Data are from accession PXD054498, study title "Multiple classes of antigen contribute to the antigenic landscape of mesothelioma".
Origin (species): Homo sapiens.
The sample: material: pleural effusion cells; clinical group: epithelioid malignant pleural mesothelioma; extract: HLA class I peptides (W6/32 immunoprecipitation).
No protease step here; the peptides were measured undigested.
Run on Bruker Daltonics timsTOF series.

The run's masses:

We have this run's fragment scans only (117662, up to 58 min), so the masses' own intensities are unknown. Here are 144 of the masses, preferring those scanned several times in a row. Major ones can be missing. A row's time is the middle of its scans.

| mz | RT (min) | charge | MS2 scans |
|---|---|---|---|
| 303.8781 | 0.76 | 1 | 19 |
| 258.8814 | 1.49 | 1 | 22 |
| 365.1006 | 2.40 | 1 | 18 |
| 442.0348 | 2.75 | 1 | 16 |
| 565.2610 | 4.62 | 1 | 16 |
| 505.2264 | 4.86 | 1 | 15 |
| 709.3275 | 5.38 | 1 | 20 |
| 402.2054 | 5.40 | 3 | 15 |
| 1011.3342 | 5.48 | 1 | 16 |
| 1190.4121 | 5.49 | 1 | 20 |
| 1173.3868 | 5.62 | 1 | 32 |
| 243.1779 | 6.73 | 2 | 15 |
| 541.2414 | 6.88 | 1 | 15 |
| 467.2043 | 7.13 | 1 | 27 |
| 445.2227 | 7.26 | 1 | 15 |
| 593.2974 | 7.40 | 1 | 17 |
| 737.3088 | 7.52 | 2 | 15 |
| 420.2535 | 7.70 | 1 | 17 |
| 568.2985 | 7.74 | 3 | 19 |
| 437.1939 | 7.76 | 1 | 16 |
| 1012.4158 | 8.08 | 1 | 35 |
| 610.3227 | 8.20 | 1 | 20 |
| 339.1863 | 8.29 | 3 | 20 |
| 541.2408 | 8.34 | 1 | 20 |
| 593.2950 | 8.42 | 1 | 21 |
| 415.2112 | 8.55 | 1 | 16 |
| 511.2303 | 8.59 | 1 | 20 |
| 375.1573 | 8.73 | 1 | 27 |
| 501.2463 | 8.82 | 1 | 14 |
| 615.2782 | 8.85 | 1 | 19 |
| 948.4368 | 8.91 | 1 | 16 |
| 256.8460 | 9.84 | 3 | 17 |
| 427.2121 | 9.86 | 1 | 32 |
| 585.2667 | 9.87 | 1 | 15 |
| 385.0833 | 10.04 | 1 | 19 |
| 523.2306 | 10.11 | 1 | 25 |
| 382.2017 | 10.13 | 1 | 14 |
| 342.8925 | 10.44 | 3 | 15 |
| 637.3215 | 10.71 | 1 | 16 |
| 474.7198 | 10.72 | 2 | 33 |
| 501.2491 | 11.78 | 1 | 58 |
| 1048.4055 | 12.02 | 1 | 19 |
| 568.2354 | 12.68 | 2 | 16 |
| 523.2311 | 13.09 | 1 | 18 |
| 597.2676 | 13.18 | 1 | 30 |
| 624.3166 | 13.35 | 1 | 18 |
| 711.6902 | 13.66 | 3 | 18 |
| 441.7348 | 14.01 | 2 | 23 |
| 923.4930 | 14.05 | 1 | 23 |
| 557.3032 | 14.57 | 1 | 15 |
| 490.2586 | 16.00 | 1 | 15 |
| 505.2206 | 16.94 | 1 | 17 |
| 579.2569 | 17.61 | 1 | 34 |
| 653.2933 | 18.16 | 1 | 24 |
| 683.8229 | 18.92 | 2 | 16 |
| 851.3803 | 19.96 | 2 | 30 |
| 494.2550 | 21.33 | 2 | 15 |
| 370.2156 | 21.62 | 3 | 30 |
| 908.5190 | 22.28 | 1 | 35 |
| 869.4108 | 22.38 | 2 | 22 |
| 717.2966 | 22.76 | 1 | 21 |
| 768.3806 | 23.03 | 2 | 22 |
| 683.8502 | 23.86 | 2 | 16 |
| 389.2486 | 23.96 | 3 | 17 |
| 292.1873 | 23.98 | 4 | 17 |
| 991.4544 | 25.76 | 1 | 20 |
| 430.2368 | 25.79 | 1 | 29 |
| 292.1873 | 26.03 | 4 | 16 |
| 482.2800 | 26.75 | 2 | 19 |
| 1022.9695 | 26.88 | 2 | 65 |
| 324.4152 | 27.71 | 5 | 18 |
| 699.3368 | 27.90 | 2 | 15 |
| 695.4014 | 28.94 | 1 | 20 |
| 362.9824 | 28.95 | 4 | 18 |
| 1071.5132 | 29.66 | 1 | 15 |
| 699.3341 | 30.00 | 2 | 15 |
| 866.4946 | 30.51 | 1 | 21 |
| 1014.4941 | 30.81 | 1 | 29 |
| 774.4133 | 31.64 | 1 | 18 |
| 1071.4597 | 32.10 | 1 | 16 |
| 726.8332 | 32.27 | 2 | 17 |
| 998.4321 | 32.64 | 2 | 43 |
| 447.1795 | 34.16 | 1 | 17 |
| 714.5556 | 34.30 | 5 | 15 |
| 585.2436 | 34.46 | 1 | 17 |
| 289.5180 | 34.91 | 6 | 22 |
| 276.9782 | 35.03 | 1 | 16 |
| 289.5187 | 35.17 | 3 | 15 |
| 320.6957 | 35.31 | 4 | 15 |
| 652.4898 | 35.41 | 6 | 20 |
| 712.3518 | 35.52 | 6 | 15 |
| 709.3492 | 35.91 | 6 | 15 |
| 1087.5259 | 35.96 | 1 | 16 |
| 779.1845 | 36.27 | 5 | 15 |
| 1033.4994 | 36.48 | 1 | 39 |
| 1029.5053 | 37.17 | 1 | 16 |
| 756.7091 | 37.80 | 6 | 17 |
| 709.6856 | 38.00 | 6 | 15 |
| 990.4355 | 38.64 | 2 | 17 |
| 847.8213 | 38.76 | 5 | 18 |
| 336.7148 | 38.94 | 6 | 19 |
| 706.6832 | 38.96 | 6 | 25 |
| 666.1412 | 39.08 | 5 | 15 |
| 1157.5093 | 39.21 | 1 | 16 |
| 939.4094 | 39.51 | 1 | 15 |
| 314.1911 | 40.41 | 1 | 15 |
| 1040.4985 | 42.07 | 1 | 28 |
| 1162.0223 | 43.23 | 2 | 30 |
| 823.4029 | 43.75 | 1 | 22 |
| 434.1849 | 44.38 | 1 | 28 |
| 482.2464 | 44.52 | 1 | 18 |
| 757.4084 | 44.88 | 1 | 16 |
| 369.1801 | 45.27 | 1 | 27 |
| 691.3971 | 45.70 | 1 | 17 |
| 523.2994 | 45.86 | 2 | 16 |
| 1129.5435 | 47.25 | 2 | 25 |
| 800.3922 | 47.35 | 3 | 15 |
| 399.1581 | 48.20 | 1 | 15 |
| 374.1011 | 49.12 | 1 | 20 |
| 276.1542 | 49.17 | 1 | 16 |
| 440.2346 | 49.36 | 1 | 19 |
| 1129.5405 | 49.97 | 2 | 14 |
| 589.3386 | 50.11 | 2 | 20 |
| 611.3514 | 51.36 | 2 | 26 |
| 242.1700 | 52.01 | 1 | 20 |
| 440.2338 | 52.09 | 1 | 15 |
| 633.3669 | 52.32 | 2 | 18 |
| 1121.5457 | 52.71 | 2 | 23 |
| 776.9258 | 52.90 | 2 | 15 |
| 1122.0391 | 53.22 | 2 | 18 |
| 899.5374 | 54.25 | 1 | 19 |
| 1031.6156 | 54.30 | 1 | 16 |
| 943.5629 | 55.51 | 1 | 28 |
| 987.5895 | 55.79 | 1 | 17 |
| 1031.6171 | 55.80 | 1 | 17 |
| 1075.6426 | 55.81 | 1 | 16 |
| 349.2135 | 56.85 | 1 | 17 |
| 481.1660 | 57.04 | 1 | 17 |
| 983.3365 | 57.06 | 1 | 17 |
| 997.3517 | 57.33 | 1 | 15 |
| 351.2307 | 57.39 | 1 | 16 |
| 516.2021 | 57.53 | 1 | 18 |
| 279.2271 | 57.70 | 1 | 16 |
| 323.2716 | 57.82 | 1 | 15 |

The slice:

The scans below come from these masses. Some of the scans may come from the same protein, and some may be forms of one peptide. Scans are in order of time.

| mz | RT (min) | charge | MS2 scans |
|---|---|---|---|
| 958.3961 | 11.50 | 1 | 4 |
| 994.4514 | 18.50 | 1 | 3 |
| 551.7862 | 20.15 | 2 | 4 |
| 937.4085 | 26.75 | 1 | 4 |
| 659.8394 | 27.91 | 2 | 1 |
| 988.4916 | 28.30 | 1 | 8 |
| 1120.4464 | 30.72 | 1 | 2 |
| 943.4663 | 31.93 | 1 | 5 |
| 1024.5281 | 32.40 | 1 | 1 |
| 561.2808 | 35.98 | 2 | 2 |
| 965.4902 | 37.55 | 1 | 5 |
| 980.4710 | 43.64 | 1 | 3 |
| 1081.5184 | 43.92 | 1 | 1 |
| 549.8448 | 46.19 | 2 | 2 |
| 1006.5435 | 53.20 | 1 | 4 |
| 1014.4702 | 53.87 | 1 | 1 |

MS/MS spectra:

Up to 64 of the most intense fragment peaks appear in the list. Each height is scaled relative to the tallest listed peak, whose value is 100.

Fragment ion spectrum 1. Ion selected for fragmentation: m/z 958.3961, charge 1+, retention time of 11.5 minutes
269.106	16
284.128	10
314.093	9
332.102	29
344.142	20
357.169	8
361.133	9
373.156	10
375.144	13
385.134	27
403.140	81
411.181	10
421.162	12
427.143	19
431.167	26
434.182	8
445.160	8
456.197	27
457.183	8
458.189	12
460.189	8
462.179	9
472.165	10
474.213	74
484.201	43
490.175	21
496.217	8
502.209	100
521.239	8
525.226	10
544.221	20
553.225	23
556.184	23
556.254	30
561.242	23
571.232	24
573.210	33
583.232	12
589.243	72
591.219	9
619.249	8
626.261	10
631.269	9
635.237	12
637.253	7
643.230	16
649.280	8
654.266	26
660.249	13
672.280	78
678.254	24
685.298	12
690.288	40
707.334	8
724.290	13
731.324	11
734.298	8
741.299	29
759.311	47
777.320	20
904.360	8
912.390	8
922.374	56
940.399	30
Fragment assignments:
y2 +SY	269.106
y4 +ST	457.183
y5 +V	556.254
y6 +E	685.298
b4	403.140
b5 +V	502.209
b6 +S	589.243
b7 +T	690.288
b8 +S	777.320
b4-18	385.134
b5-18	484.201
b6-18	571.232
b7-18	672.280
b8-18	759.311
a4	375.144
a5	474.213
a6	561.242
int. SDE-18	314.093
int. SDE	332.102
int. DEV	344.142
int. SDEV	431.167
Putative IDs:
1. ASDEVSTSY [confident, 99%]
Source protein: Transcriptional activator MN1 (MN1, Q10571)

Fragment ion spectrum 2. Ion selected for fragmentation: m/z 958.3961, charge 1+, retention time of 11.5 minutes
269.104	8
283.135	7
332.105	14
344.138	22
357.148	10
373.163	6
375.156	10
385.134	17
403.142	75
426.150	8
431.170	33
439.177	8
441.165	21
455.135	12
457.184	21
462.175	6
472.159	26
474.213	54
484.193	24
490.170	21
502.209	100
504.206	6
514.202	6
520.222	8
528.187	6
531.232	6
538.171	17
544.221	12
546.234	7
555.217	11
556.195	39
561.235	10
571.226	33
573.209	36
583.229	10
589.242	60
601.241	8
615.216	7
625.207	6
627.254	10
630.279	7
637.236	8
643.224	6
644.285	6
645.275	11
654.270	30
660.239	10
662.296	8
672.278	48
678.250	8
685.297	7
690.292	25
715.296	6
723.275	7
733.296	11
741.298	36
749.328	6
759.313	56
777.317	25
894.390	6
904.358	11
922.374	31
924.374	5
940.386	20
Same precursor as scan 1 and at about the same time. The peaks in common include scan 1's b4, b5, b6, b7, b8, y4 and y6.
Fragment assignments:
y4	457.184
y6 +EV	685.297
b4	403.142
b5 +V	502.209
b6 +S	589.242
b7 +T	690.292
b8 +S	777.317
y4-18	439.177
b4-18	385.134
b5-18	484.193
b6-18	571.226
b7-18	672.278
b8-18	759.313
a5	474.213
a7	662.296
a8	749.328
precursor-18	940.386
int. SDE	332.105
int. DEV	344.138
int. SDEV	431.170
Putative IDs:
1. ASDEVSTSY [confident, 99%]
Source protein: Transcriptional activator MN1 (MN1, Q10571)

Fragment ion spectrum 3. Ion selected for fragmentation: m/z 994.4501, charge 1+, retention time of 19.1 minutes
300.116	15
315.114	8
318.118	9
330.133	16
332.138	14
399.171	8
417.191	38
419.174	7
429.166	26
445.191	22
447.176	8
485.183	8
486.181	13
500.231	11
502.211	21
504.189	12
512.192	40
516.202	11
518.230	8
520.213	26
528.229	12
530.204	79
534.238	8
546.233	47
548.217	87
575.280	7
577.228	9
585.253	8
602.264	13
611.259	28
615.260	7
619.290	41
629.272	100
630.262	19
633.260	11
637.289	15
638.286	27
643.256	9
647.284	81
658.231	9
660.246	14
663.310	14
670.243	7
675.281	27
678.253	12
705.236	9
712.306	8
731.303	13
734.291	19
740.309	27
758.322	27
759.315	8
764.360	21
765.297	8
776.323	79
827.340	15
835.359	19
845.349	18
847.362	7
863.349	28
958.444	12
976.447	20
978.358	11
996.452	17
Fragment assignments:
y6	663.310
y7 +T	764.360
b3 +TET	332.138
b4 +S	419.174
b5 +E	548.217
b6 +V	647.284
b7 +E	776.323
b8 +S	863.349
b5-18	530.204
b6-18	629.272
b7-18	758.322
b8-18	845.349
a5	520.213
a6	619.290
a8	835.359
precursor-18	976.447
int. TSEV	417.191
int. SEVE	445.191
b7-18 iso1	759.315
Putative IDs:
1. TETSEVESL [confident, 98%]
Source protein: Intermembrane lipid transfer protein VPS13A (VPS13A, Q96RL7)

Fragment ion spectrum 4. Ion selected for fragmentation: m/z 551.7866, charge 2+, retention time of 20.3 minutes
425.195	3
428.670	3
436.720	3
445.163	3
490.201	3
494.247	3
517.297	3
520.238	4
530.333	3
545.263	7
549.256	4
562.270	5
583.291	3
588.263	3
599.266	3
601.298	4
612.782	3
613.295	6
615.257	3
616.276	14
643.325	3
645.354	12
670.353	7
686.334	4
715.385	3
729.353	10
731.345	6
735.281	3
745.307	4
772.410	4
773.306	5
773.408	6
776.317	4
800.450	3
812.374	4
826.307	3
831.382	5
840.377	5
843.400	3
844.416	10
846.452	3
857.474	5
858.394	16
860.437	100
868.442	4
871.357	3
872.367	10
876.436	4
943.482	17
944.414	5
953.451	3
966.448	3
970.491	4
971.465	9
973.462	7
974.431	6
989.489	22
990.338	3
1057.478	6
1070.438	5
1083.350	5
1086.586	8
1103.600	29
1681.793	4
Fragment assignments:
y4	530.333
y5 +D	645.354
y6 +Q	773.408
y7 +S	860.437
y8 +E	989.489
b6	729.353
b7 +E	858.394
b8 +L	971.465
y7-17	843.400
b7-18	840.377
b8-18	953.451
a8	943.482
Putative IDs:
1. LESQDRELL [confident, 99%]
Source protein: Ribonuclease P protein subunit p38 (RPP38, P78345)

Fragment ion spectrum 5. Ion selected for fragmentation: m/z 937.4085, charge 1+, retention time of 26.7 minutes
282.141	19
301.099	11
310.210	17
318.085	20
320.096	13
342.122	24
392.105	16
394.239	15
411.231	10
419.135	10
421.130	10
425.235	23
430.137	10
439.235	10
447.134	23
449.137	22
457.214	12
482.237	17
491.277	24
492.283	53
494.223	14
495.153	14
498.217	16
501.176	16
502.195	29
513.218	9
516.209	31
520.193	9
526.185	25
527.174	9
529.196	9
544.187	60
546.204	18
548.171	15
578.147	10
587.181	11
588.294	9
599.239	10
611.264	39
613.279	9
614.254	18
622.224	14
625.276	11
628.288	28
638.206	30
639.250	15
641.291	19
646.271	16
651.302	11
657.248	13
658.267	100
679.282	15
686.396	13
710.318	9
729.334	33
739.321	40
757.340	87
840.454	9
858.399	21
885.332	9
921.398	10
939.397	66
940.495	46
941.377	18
Fragment assignments:
y3 +LVY	394.239
y4 +P	491.277
b3 +DSD	318.085
b4 +E	447.134
b5 +P	544.187
b6 +L	657.248
b5-18	526.185
b6-18	639.250
a4	419.135
Putative IDs:
1. DSDEPLVY [fairly confident, 85%]
Source protein: Long-chain-fatty-acid--CoA ligase 1 (ACSL1, P33121)

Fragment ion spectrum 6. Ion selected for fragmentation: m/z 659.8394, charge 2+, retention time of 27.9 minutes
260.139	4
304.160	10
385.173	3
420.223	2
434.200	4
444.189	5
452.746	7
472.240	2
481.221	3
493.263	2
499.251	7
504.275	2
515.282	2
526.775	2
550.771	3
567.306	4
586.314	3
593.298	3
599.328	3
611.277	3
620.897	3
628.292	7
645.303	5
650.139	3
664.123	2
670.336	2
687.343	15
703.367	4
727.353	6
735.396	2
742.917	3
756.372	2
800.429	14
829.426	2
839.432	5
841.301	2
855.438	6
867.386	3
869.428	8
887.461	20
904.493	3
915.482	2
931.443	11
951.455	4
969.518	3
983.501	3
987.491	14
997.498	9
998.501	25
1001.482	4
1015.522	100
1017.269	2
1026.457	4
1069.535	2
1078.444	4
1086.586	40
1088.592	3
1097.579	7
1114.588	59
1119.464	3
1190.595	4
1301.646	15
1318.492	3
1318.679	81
Fragment assignments:
y2 +VW	304.160
y8	931.443
y10 +MK	1190.595
b2 +KM	260.139
b6	687.343
b7 +L	800.429
b8 +S	887.461
b9 +Q	1015.522
b10 +V	1114.588
b9-18	997.498
b9-17	998.501
b9-18^2+	499.251
b10-17	1097.579
a10	1086.586
precursor	1318.679
int. PSDLSQ	628.292
Putative IDs:
1. KMKPSDLSQVW [confident, 99%]
Source protein: CCR4-NOT transcription complex subunit 1 (CNOT1, A5YKK6)

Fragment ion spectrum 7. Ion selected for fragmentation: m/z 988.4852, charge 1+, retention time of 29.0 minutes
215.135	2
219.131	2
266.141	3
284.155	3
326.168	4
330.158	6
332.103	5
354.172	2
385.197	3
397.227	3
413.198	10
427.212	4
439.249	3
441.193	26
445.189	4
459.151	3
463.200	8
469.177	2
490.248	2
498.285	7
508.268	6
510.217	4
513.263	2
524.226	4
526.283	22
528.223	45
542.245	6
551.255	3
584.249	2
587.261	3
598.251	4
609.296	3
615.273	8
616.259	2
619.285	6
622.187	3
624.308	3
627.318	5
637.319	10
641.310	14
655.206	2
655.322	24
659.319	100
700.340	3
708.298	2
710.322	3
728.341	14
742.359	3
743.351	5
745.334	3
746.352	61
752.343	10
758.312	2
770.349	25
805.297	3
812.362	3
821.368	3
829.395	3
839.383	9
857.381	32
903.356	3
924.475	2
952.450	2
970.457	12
Fragment assignments:
y2 +SL	219.131
y4 +ED	463.200
y6 +PV	659.319
y7 +S	746.352
b3 +LES	330.158
b4 +P	427.212
b5 +V	526.283
b6 +E	655.322
b7 +D	770.349
b8 +S	857.381
y4-18	445.189
y6-18	641.310
y7-18	728.341
b5-18	508.268
b6-18	637.319
b7-18	752.343
a2	215.135
a5	498.285
a7	742.359
a8	829.395
precursor-18	970.457
int. SPV	284.155
int. PVE	326.168
int. EDS	332.103
int. ESPV	413.198
int. PVED	441.193
int. PVEDS	528.223
Putative IDs:
1. LESPVEDSL [confident, 99%]
Source protein: Deoxynucleoside triphosphate triphosphohydrolase SAMHD1 (SAMHD1, Q9Y3Z3)

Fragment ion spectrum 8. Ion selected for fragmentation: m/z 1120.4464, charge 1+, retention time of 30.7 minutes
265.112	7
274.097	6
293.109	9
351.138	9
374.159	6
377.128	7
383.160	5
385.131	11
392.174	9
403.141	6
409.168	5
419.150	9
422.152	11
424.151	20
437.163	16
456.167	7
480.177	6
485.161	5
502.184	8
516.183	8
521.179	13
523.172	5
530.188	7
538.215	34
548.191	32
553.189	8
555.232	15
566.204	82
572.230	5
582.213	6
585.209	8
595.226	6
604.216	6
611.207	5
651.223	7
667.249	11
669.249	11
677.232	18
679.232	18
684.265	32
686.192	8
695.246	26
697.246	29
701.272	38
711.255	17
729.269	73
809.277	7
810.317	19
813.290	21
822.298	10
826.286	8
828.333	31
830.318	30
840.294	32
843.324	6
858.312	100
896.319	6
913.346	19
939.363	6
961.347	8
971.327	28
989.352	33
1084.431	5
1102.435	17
Fragment assignments:
y3 +EML	392.174
y4 +Y	555.232
y5 +E	684.265
y7 +SG	828.333
b2 +YE	293.109
b4 +SG	437.163
b5 +E	566.204
b6 +Y	729.269
b7 +E	858.312
b8 +M	989.352
y7-18	810.317
y8-18	939.363
b4-18	419.150
b5-18	548.191
b6-18	711.255
b7-18	840.294
b8-18	971.327
a2	265.112
a4	409.168
a5	538.215
a6	701.272
a7	830.318
a8	961.347
precursor-18	1102.435
int. ESG	274.097
int. ESGE	403.141
int. EYE	422.152
int. YEM	424.151
int. EYEM	553.189
Putative IDs:
1. YESGEYEML [confident, 99%]
Source protein: Dynactin subunit 2 (DCTN2, Q13561)

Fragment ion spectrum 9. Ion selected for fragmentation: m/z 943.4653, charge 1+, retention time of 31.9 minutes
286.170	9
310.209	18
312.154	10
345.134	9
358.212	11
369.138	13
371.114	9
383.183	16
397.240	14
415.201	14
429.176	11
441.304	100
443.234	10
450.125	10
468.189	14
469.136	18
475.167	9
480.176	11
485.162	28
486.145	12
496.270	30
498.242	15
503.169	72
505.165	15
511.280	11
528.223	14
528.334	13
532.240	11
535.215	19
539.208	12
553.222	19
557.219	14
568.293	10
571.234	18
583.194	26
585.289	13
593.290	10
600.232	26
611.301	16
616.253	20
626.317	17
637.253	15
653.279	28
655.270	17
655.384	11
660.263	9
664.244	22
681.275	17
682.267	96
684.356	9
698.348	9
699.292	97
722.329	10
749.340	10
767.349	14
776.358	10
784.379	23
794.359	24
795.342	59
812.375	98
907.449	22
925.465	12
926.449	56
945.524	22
Fragment assignments:
y4	441.304
y5 +S	528.334
b5	503.169
b6 +P	600.232
b7 +V	699.292
b8 +I	812.375
b5-18	485.162
b5-17	486.145
b6-17	583.194
b7-18	681.275
b7-17	682.267
b8-18	794.359
b8-17	795.342
a8	784.379
precursor-18	925.465
precursor-17	926.449
int. PVI	310.209
int. SPVI	397.240
Putative IDs:
1. GEDNSPVIL [confident, 99%]
Source protein: DNA polymerase iota (POLI, Q9UNA4)

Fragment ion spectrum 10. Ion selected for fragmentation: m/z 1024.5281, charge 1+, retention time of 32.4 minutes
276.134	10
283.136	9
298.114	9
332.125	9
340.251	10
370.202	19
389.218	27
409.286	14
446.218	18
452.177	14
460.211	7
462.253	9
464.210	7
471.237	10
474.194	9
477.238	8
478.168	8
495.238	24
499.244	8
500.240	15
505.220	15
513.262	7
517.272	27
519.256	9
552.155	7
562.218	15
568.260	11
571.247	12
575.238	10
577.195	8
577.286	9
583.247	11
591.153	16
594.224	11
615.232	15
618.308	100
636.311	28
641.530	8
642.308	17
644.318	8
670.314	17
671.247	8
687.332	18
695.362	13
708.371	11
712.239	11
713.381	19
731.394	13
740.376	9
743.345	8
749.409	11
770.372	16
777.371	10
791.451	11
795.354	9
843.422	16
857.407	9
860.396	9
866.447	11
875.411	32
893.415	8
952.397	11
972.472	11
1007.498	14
Fragment assignments:
y6	636.311
y7 +I	749.409
b2 +FQ	276.134
b3 +I	389.218
b4 +Q	517.272
b5 +T	618.308
b8 +STS	893.415
y7-18	731.394
y8-17	860.396
b4-18	499.244
b4-17	500.240
b6-18	687.332
b8-18	875.411
precursor-17	1007.498
int. QIQ	370.202
Putative IDs:
1. FQIQTSTSL [confident, 99%]
Source protein: Intermembrane lipid transfer protein VPS13A (VPS13A, Q96RL7)

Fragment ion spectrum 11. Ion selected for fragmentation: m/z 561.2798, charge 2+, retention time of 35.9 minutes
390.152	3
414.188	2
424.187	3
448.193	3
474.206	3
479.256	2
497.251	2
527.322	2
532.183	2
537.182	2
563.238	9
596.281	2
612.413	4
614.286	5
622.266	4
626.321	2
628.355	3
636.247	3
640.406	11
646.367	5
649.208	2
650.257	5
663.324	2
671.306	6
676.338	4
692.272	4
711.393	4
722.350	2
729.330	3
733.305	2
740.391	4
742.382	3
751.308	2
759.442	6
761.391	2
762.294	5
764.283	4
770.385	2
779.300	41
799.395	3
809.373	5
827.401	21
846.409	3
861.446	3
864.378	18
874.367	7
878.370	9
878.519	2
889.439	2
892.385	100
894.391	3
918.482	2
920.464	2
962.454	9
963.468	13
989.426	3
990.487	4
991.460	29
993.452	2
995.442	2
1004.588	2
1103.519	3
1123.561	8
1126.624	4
Fragment assignments:
b3 +FEH	414.188
b5 +SL	614.286
b6 +G	671.306
b7 +V	770.385
b8 +G	827.401
b9 +Y	990.487
b5-18	596.281
b8-18	809.373
a7	742.382
Putative IDs:
1. FEHSLGVGYL [fairly confident, 90%]
Source protein: Deoxynucleoside triphosphate triphosphohydrolase SAMHD1 (SAMHD1, Q9Y3Z3)

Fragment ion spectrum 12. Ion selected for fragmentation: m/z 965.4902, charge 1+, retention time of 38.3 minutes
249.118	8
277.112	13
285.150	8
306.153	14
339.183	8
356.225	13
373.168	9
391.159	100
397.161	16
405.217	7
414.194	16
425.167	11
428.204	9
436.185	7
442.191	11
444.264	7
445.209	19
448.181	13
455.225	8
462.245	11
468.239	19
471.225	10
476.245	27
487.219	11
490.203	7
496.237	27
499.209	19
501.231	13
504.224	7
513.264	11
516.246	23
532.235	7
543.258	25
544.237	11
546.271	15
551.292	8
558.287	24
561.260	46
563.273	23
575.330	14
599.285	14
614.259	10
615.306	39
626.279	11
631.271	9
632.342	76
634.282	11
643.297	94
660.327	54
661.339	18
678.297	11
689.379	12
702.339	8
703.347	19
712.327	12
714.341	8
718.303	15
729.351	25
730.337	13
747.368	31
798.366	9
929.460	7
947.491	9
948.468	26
Fragment assignments:
y3 +SSL	306.153
y4 +V	405.217
y5 +G	462.245
y6 +L	575.330
y7 +N	689.379
b2 +FE	277.112
b3 +N	391.159
b4 +L	504.224
b5 +G	561.260
b6 +V	660.327
b7 +S	747.368
b4-17	487.219
b5-18	543.258
b5-17	544.237
b6-17	643.297
b7-18	729.351
b7-17	730.337
a2	249.118
a4	476.245
a6	632.342
precursor-18	947.491
precursor-17	948.468
int. NLG	285.150
int. ENLG	414.194
b6 iso1	661.339
Putative IDs:
1. FENLGVSSL [confident, 99%]
Source protein: Deoxynucleoside triphosphate triphosphohydrolase SAMHD1 (SAMHD1, Q9Y3Z3)

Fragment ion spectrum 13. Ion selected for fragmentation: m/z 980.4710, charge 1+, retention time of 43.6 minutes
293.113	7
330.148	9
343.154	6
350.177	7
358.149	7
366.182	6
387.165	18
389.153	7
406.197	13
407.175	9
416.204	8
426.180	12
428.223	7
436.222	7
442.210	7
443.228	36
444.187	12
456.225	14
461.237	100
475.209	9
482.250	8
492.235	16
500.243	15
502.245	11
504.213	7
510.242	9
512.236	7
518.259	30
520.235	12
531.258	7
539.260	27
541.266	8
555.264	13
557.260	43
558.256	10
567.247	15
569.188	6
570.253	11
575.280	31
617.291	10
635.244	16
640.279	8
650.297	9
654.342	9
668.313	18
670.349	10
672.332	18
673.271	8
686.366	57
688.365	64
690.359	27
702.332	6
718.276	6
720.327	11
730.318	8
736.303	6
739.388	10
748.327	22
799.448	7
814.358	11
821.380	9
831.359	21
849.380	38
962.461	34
Fragment assignments:
y4	461.237
y5 +G	518.259
y6 +G	575.280
y7 +L	688.365
b2 +YE	293.113
b3 +L	406.197
b5 +GG	520.235
b6 +P	617.291
b7 +M	748.327
b8 +T	849.380
y4-18	443.228
y5-18	500.243
y6-18	557.260
y7-18	670.349
b7-18	730.318
b8-18	831.359
a5	492.235
a7	720.327
a8	821.380
precursor-18	962.461
int. PMT	330.148
int. GPMT	387.165
y6-18 iso1	558.256
Putative IDs:
1. YELGGPMTL [confident, 99%]
Source protein: HLA class II histocompatibility antigen, DP beta 1 chain (HLA-DPB1, P04440)

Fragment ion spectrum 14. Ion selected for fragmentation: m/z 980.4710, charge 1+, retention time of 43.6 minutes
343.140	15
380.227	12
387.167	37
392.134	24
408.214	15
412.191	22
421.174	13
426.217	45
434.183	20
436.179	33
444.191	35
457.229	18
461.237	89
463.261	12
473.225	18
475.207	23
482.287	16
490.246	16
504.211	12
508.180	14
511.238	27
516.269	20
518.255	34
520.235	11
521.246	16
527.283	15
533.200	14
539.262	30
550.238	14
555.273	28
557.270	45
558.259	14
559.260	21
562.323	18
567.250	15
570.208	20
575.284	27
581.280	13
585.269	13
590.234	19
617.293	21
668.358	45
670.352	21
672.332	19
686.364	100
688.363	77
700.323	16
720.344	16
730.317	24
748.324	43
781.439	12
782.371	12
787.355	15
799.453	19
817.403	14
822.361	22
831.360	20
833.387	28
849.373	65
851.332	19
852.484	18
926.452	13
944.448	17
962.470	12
Same precursor as scan 13 and at about the same time. Shared peaks include that scan's b5, b6, b7, b8, y4, y5, y6 and y7.
Fragment assignments:
y4	461.237
y5 +G	518.255
y6 +G	575.284
y7 +L	688.363
y8 +E	817.403
b5	520.235
b6 +P	617.293
b7 +M	748.324
b8 +T	849.373
y6-18	557.270
y7-18	670.352
b7-18	730.317
b8-18	831.360
precursor-18	962.470
int. GGPM	343.140
int. GPMT	387.167
Putative IDs:
1. YELGGPMTL [confident, 99%]
Source protein: HLA class II histocompatibility antigen, DP beta 1 chain (HLA-DPB1, P04440)

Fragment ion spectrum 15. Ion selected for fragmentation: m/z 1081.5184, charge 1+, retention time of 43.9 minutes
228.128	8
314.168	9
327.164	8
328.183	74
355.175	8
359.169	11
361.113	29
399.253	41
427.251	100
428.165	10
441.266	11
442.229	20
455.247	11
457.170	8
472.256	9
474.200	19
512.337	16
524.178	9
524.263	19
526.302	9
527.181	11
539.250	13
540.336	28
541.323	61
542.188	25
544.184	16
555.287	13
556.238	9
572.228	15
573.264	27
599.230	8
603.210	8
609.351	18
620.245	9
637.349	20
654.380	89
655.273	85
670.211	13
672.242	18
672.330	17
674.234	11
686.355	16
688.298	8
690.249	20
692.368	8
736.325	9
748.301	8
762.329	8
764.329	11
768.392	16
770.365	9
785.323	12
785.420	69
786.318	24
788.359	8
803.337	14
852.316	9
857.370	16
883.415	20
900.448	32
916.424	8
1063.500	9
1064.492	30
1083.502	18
Fragment assignments:
y4	542.188
y5 +I	655.273
b3 +IVD	328.183
b4 +V	427.251
b5 +I	540.336
b6 +N	654.380
b7 +M	785.420
b8 +D	900.448
y4-18	524.178
y6-18	736.325
b6-17	637.349
b7-17	768.392
b8-17	883.415
a4	399.253
a5	512.337
precursor-18	1063.500
precursor-17	1064.492
int. VDV	314.168
int. INM	359.169
int. NMD	361.113
int. DVIN	442.229
int. INMD	474.200
Putative IDs:
1. IVDVINMDY [confident, 99%]
Source protein: Deoxynucleoside triphosphate triphosphohydrolase SAMHD1 (SAMHD1, Q9Y3Z3)

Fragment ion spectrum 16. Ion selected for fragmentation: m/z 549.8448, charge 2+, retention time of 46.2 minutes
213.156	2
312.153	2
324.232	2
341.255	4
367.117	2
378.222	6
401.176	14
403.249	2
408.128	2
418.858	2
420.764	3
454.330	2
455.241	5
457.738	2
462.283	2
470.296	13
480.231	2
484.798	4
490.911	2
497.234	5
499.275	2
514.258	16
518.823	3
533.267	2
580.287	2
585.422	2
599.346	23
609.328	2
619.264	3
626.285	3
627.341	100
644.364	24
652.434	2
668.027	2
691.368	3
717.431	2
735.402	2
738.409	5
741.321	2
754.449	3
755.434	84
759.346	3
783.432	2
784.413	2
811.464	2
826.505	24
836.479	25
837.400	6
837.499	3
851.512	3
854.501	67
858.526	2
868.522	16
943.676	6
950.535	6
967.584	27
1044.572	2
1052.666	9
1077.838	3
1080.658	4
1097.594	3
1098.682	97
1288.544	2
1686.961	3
Fragment assignments:
b3 +RED	401.176
b4 +L	514.258
b5 +I	627.341
b6 +K	755.434
b6^2+	378.222
b7 +V	854.501
b8 +L	967.584
y4-18	454.330
b4-17	497.234
b5-18	609.328
b6-17	738.409
a5	599.346
a7	826.505
precursor	1098.682
int. VL	213.156
int. IKV	341.255
int. DLIK	470.296
Putative IDs:
1. REDLIKVLL [confident, 99%]
Source protein: Patatin-like phospholipase domain-containing protein 4 (PNPLA4, P41247)

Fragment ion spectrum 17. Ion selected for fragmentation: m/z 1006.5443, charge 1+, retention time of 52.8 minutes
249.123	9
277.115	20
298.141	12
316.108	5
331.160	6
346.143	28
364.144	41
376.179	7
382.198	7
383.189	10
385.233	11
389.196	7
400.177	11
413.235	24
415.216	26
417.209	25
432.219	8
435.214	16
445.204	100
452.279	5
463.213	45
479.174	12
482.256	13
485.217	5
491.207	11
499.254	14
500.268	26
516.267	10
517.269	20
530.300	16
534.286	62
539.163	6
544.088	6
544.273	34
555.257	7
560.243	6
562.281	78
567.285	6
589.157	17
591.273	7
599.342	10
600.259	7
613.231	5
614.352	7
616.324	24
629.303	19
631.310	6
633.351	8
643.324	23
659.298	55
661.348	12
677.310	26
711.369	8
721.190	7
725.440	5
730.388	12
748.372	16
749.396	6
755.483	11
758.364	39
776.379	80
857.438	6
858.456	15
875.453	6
Fragment assignments:
b2 +FE	277.115
b3 +S	364.144
b4 +V	463.213
b5 +V	562.281
b6 +V	661.348
b7 +D	776.379
b4-18	445.204
b5-18	544.273
b7-18	758.364
b8-18	857.438
a2	249.123
a4	435.214
a5	534.286
a6	633.351
a7	748.372
int. VVVD	413.235
int. ESVV	415.216
Putative IDs:
1. FESVVVDVL [confident, 99%]
Source protein: Intermembrane lipid transfer protein VPS13A (VPS13A, Q96RL7)

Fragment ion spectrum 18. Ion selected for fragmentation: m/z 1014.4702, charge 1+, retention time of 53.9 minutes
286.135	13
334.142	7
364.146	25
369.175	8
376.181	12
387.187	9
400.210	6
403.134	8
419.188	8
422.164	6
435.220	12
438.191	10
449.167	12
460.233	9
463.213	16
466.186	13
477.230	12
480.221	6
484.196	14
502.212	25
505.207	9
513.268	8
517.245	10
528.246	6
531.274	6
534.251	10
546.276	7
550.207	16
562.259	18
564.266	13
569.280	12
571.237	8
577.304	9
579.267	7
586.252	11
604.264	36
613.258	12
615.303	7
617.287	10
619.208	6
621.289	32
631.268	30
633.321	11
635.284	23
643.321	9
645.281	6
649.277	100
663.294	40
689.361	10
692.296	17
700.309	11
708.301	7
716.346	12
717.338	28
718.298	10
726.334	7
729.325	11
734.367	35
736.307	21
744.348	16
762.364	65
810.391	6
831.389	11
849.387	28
Fragment assignments:
y4	513.268
y6 +TD	729.325
b3 +GEV	286.135
b4 +T	387.187
b5 +D	502.212
b6 +F	649.277
b7 +L	762.364
b8 +S	849.387
y7-18	810.391
b4-18	369.175
b5-18	484.196
b6-18	631.268
b7-18	744.348
b8-18	831.389
a6	621.289
a7	734.367
int. TDF	364.146
int. DFL	376.181
int. VTDF	463.213
int. TDFL	477.230
Putative IDs:
1. GEVTDFLSF [confident, 99%]
Source protein: Glycylpeptide N-tetradecanoyltransferase 1 (NMT1, P30419)

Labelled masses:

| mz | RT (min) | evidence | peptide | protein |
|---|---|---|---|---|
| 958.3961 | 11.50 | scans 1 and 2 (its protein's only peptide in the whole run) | ASDEVSTSY | MN1 (rests on one peptide) |
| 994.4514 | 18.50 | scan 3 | TETSEVESL | VPS13A |
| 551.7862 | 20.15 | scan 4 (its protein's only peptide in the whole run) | LESQDRELL | RPP38 (rests on one peptide) |
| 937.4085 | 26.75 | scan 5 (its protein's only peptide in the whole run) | DSDEPLVY | ACSL1 (rests on one peptide) |
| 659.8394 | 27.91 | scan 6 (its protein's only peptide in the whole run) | KMKPSDLSQVW | CNOT1 (rests on one peptide) |
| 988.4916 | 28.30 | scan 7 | LESPVEDSL | SAMHD1 |
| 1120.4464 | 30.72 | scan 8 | YESGEYEML | DCTN2 |
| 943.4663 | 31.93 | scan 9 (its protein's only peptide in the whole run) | GEDNSPVIL | POLI (rests on one peptide) |
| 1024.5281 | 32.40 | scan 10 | FQIQTSTSL | VPS13A |
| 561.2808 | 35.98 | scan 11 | FEHSLGVGYL | SAMHD1 |
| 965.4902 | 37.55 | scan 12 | FENLGVSSL | SAMHD1 |
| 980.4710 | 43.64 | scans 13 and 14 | YELGGPMTL | HLA-DPB1 |
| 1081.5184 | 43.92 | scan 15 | IVDVINMDY | SAMHD1 |
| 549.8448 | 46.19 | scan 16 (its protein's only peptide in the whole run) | REDLIKVLL | PNPLA4 (rests on one peptide) |
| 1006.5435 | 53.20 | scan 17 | FESVVVDVL | VPS13A |
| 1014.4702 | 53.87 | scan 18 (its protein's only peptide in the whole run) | GEVTDFLSF | NMT1 (rests on one peptide) |

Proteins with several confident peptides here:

- Scans 3, 10 and 17: 3 peptides of Intermembrane lipid transfer protein VPS13A (VPS13A, Q96RL7). These scans cover residues 3-11, 808-816 and 3028-3036 of its 3174 residues.
- Scans 7, 11, 12 and 15: 4 peptides of Deoxynucleoside triphosphate triphosphohydrolase SAMHD1 (SAMHD1, Q9Y3Z3). These scans cover residues 86-94, 165-174, 276-284 and 499-507 of its 626 residues.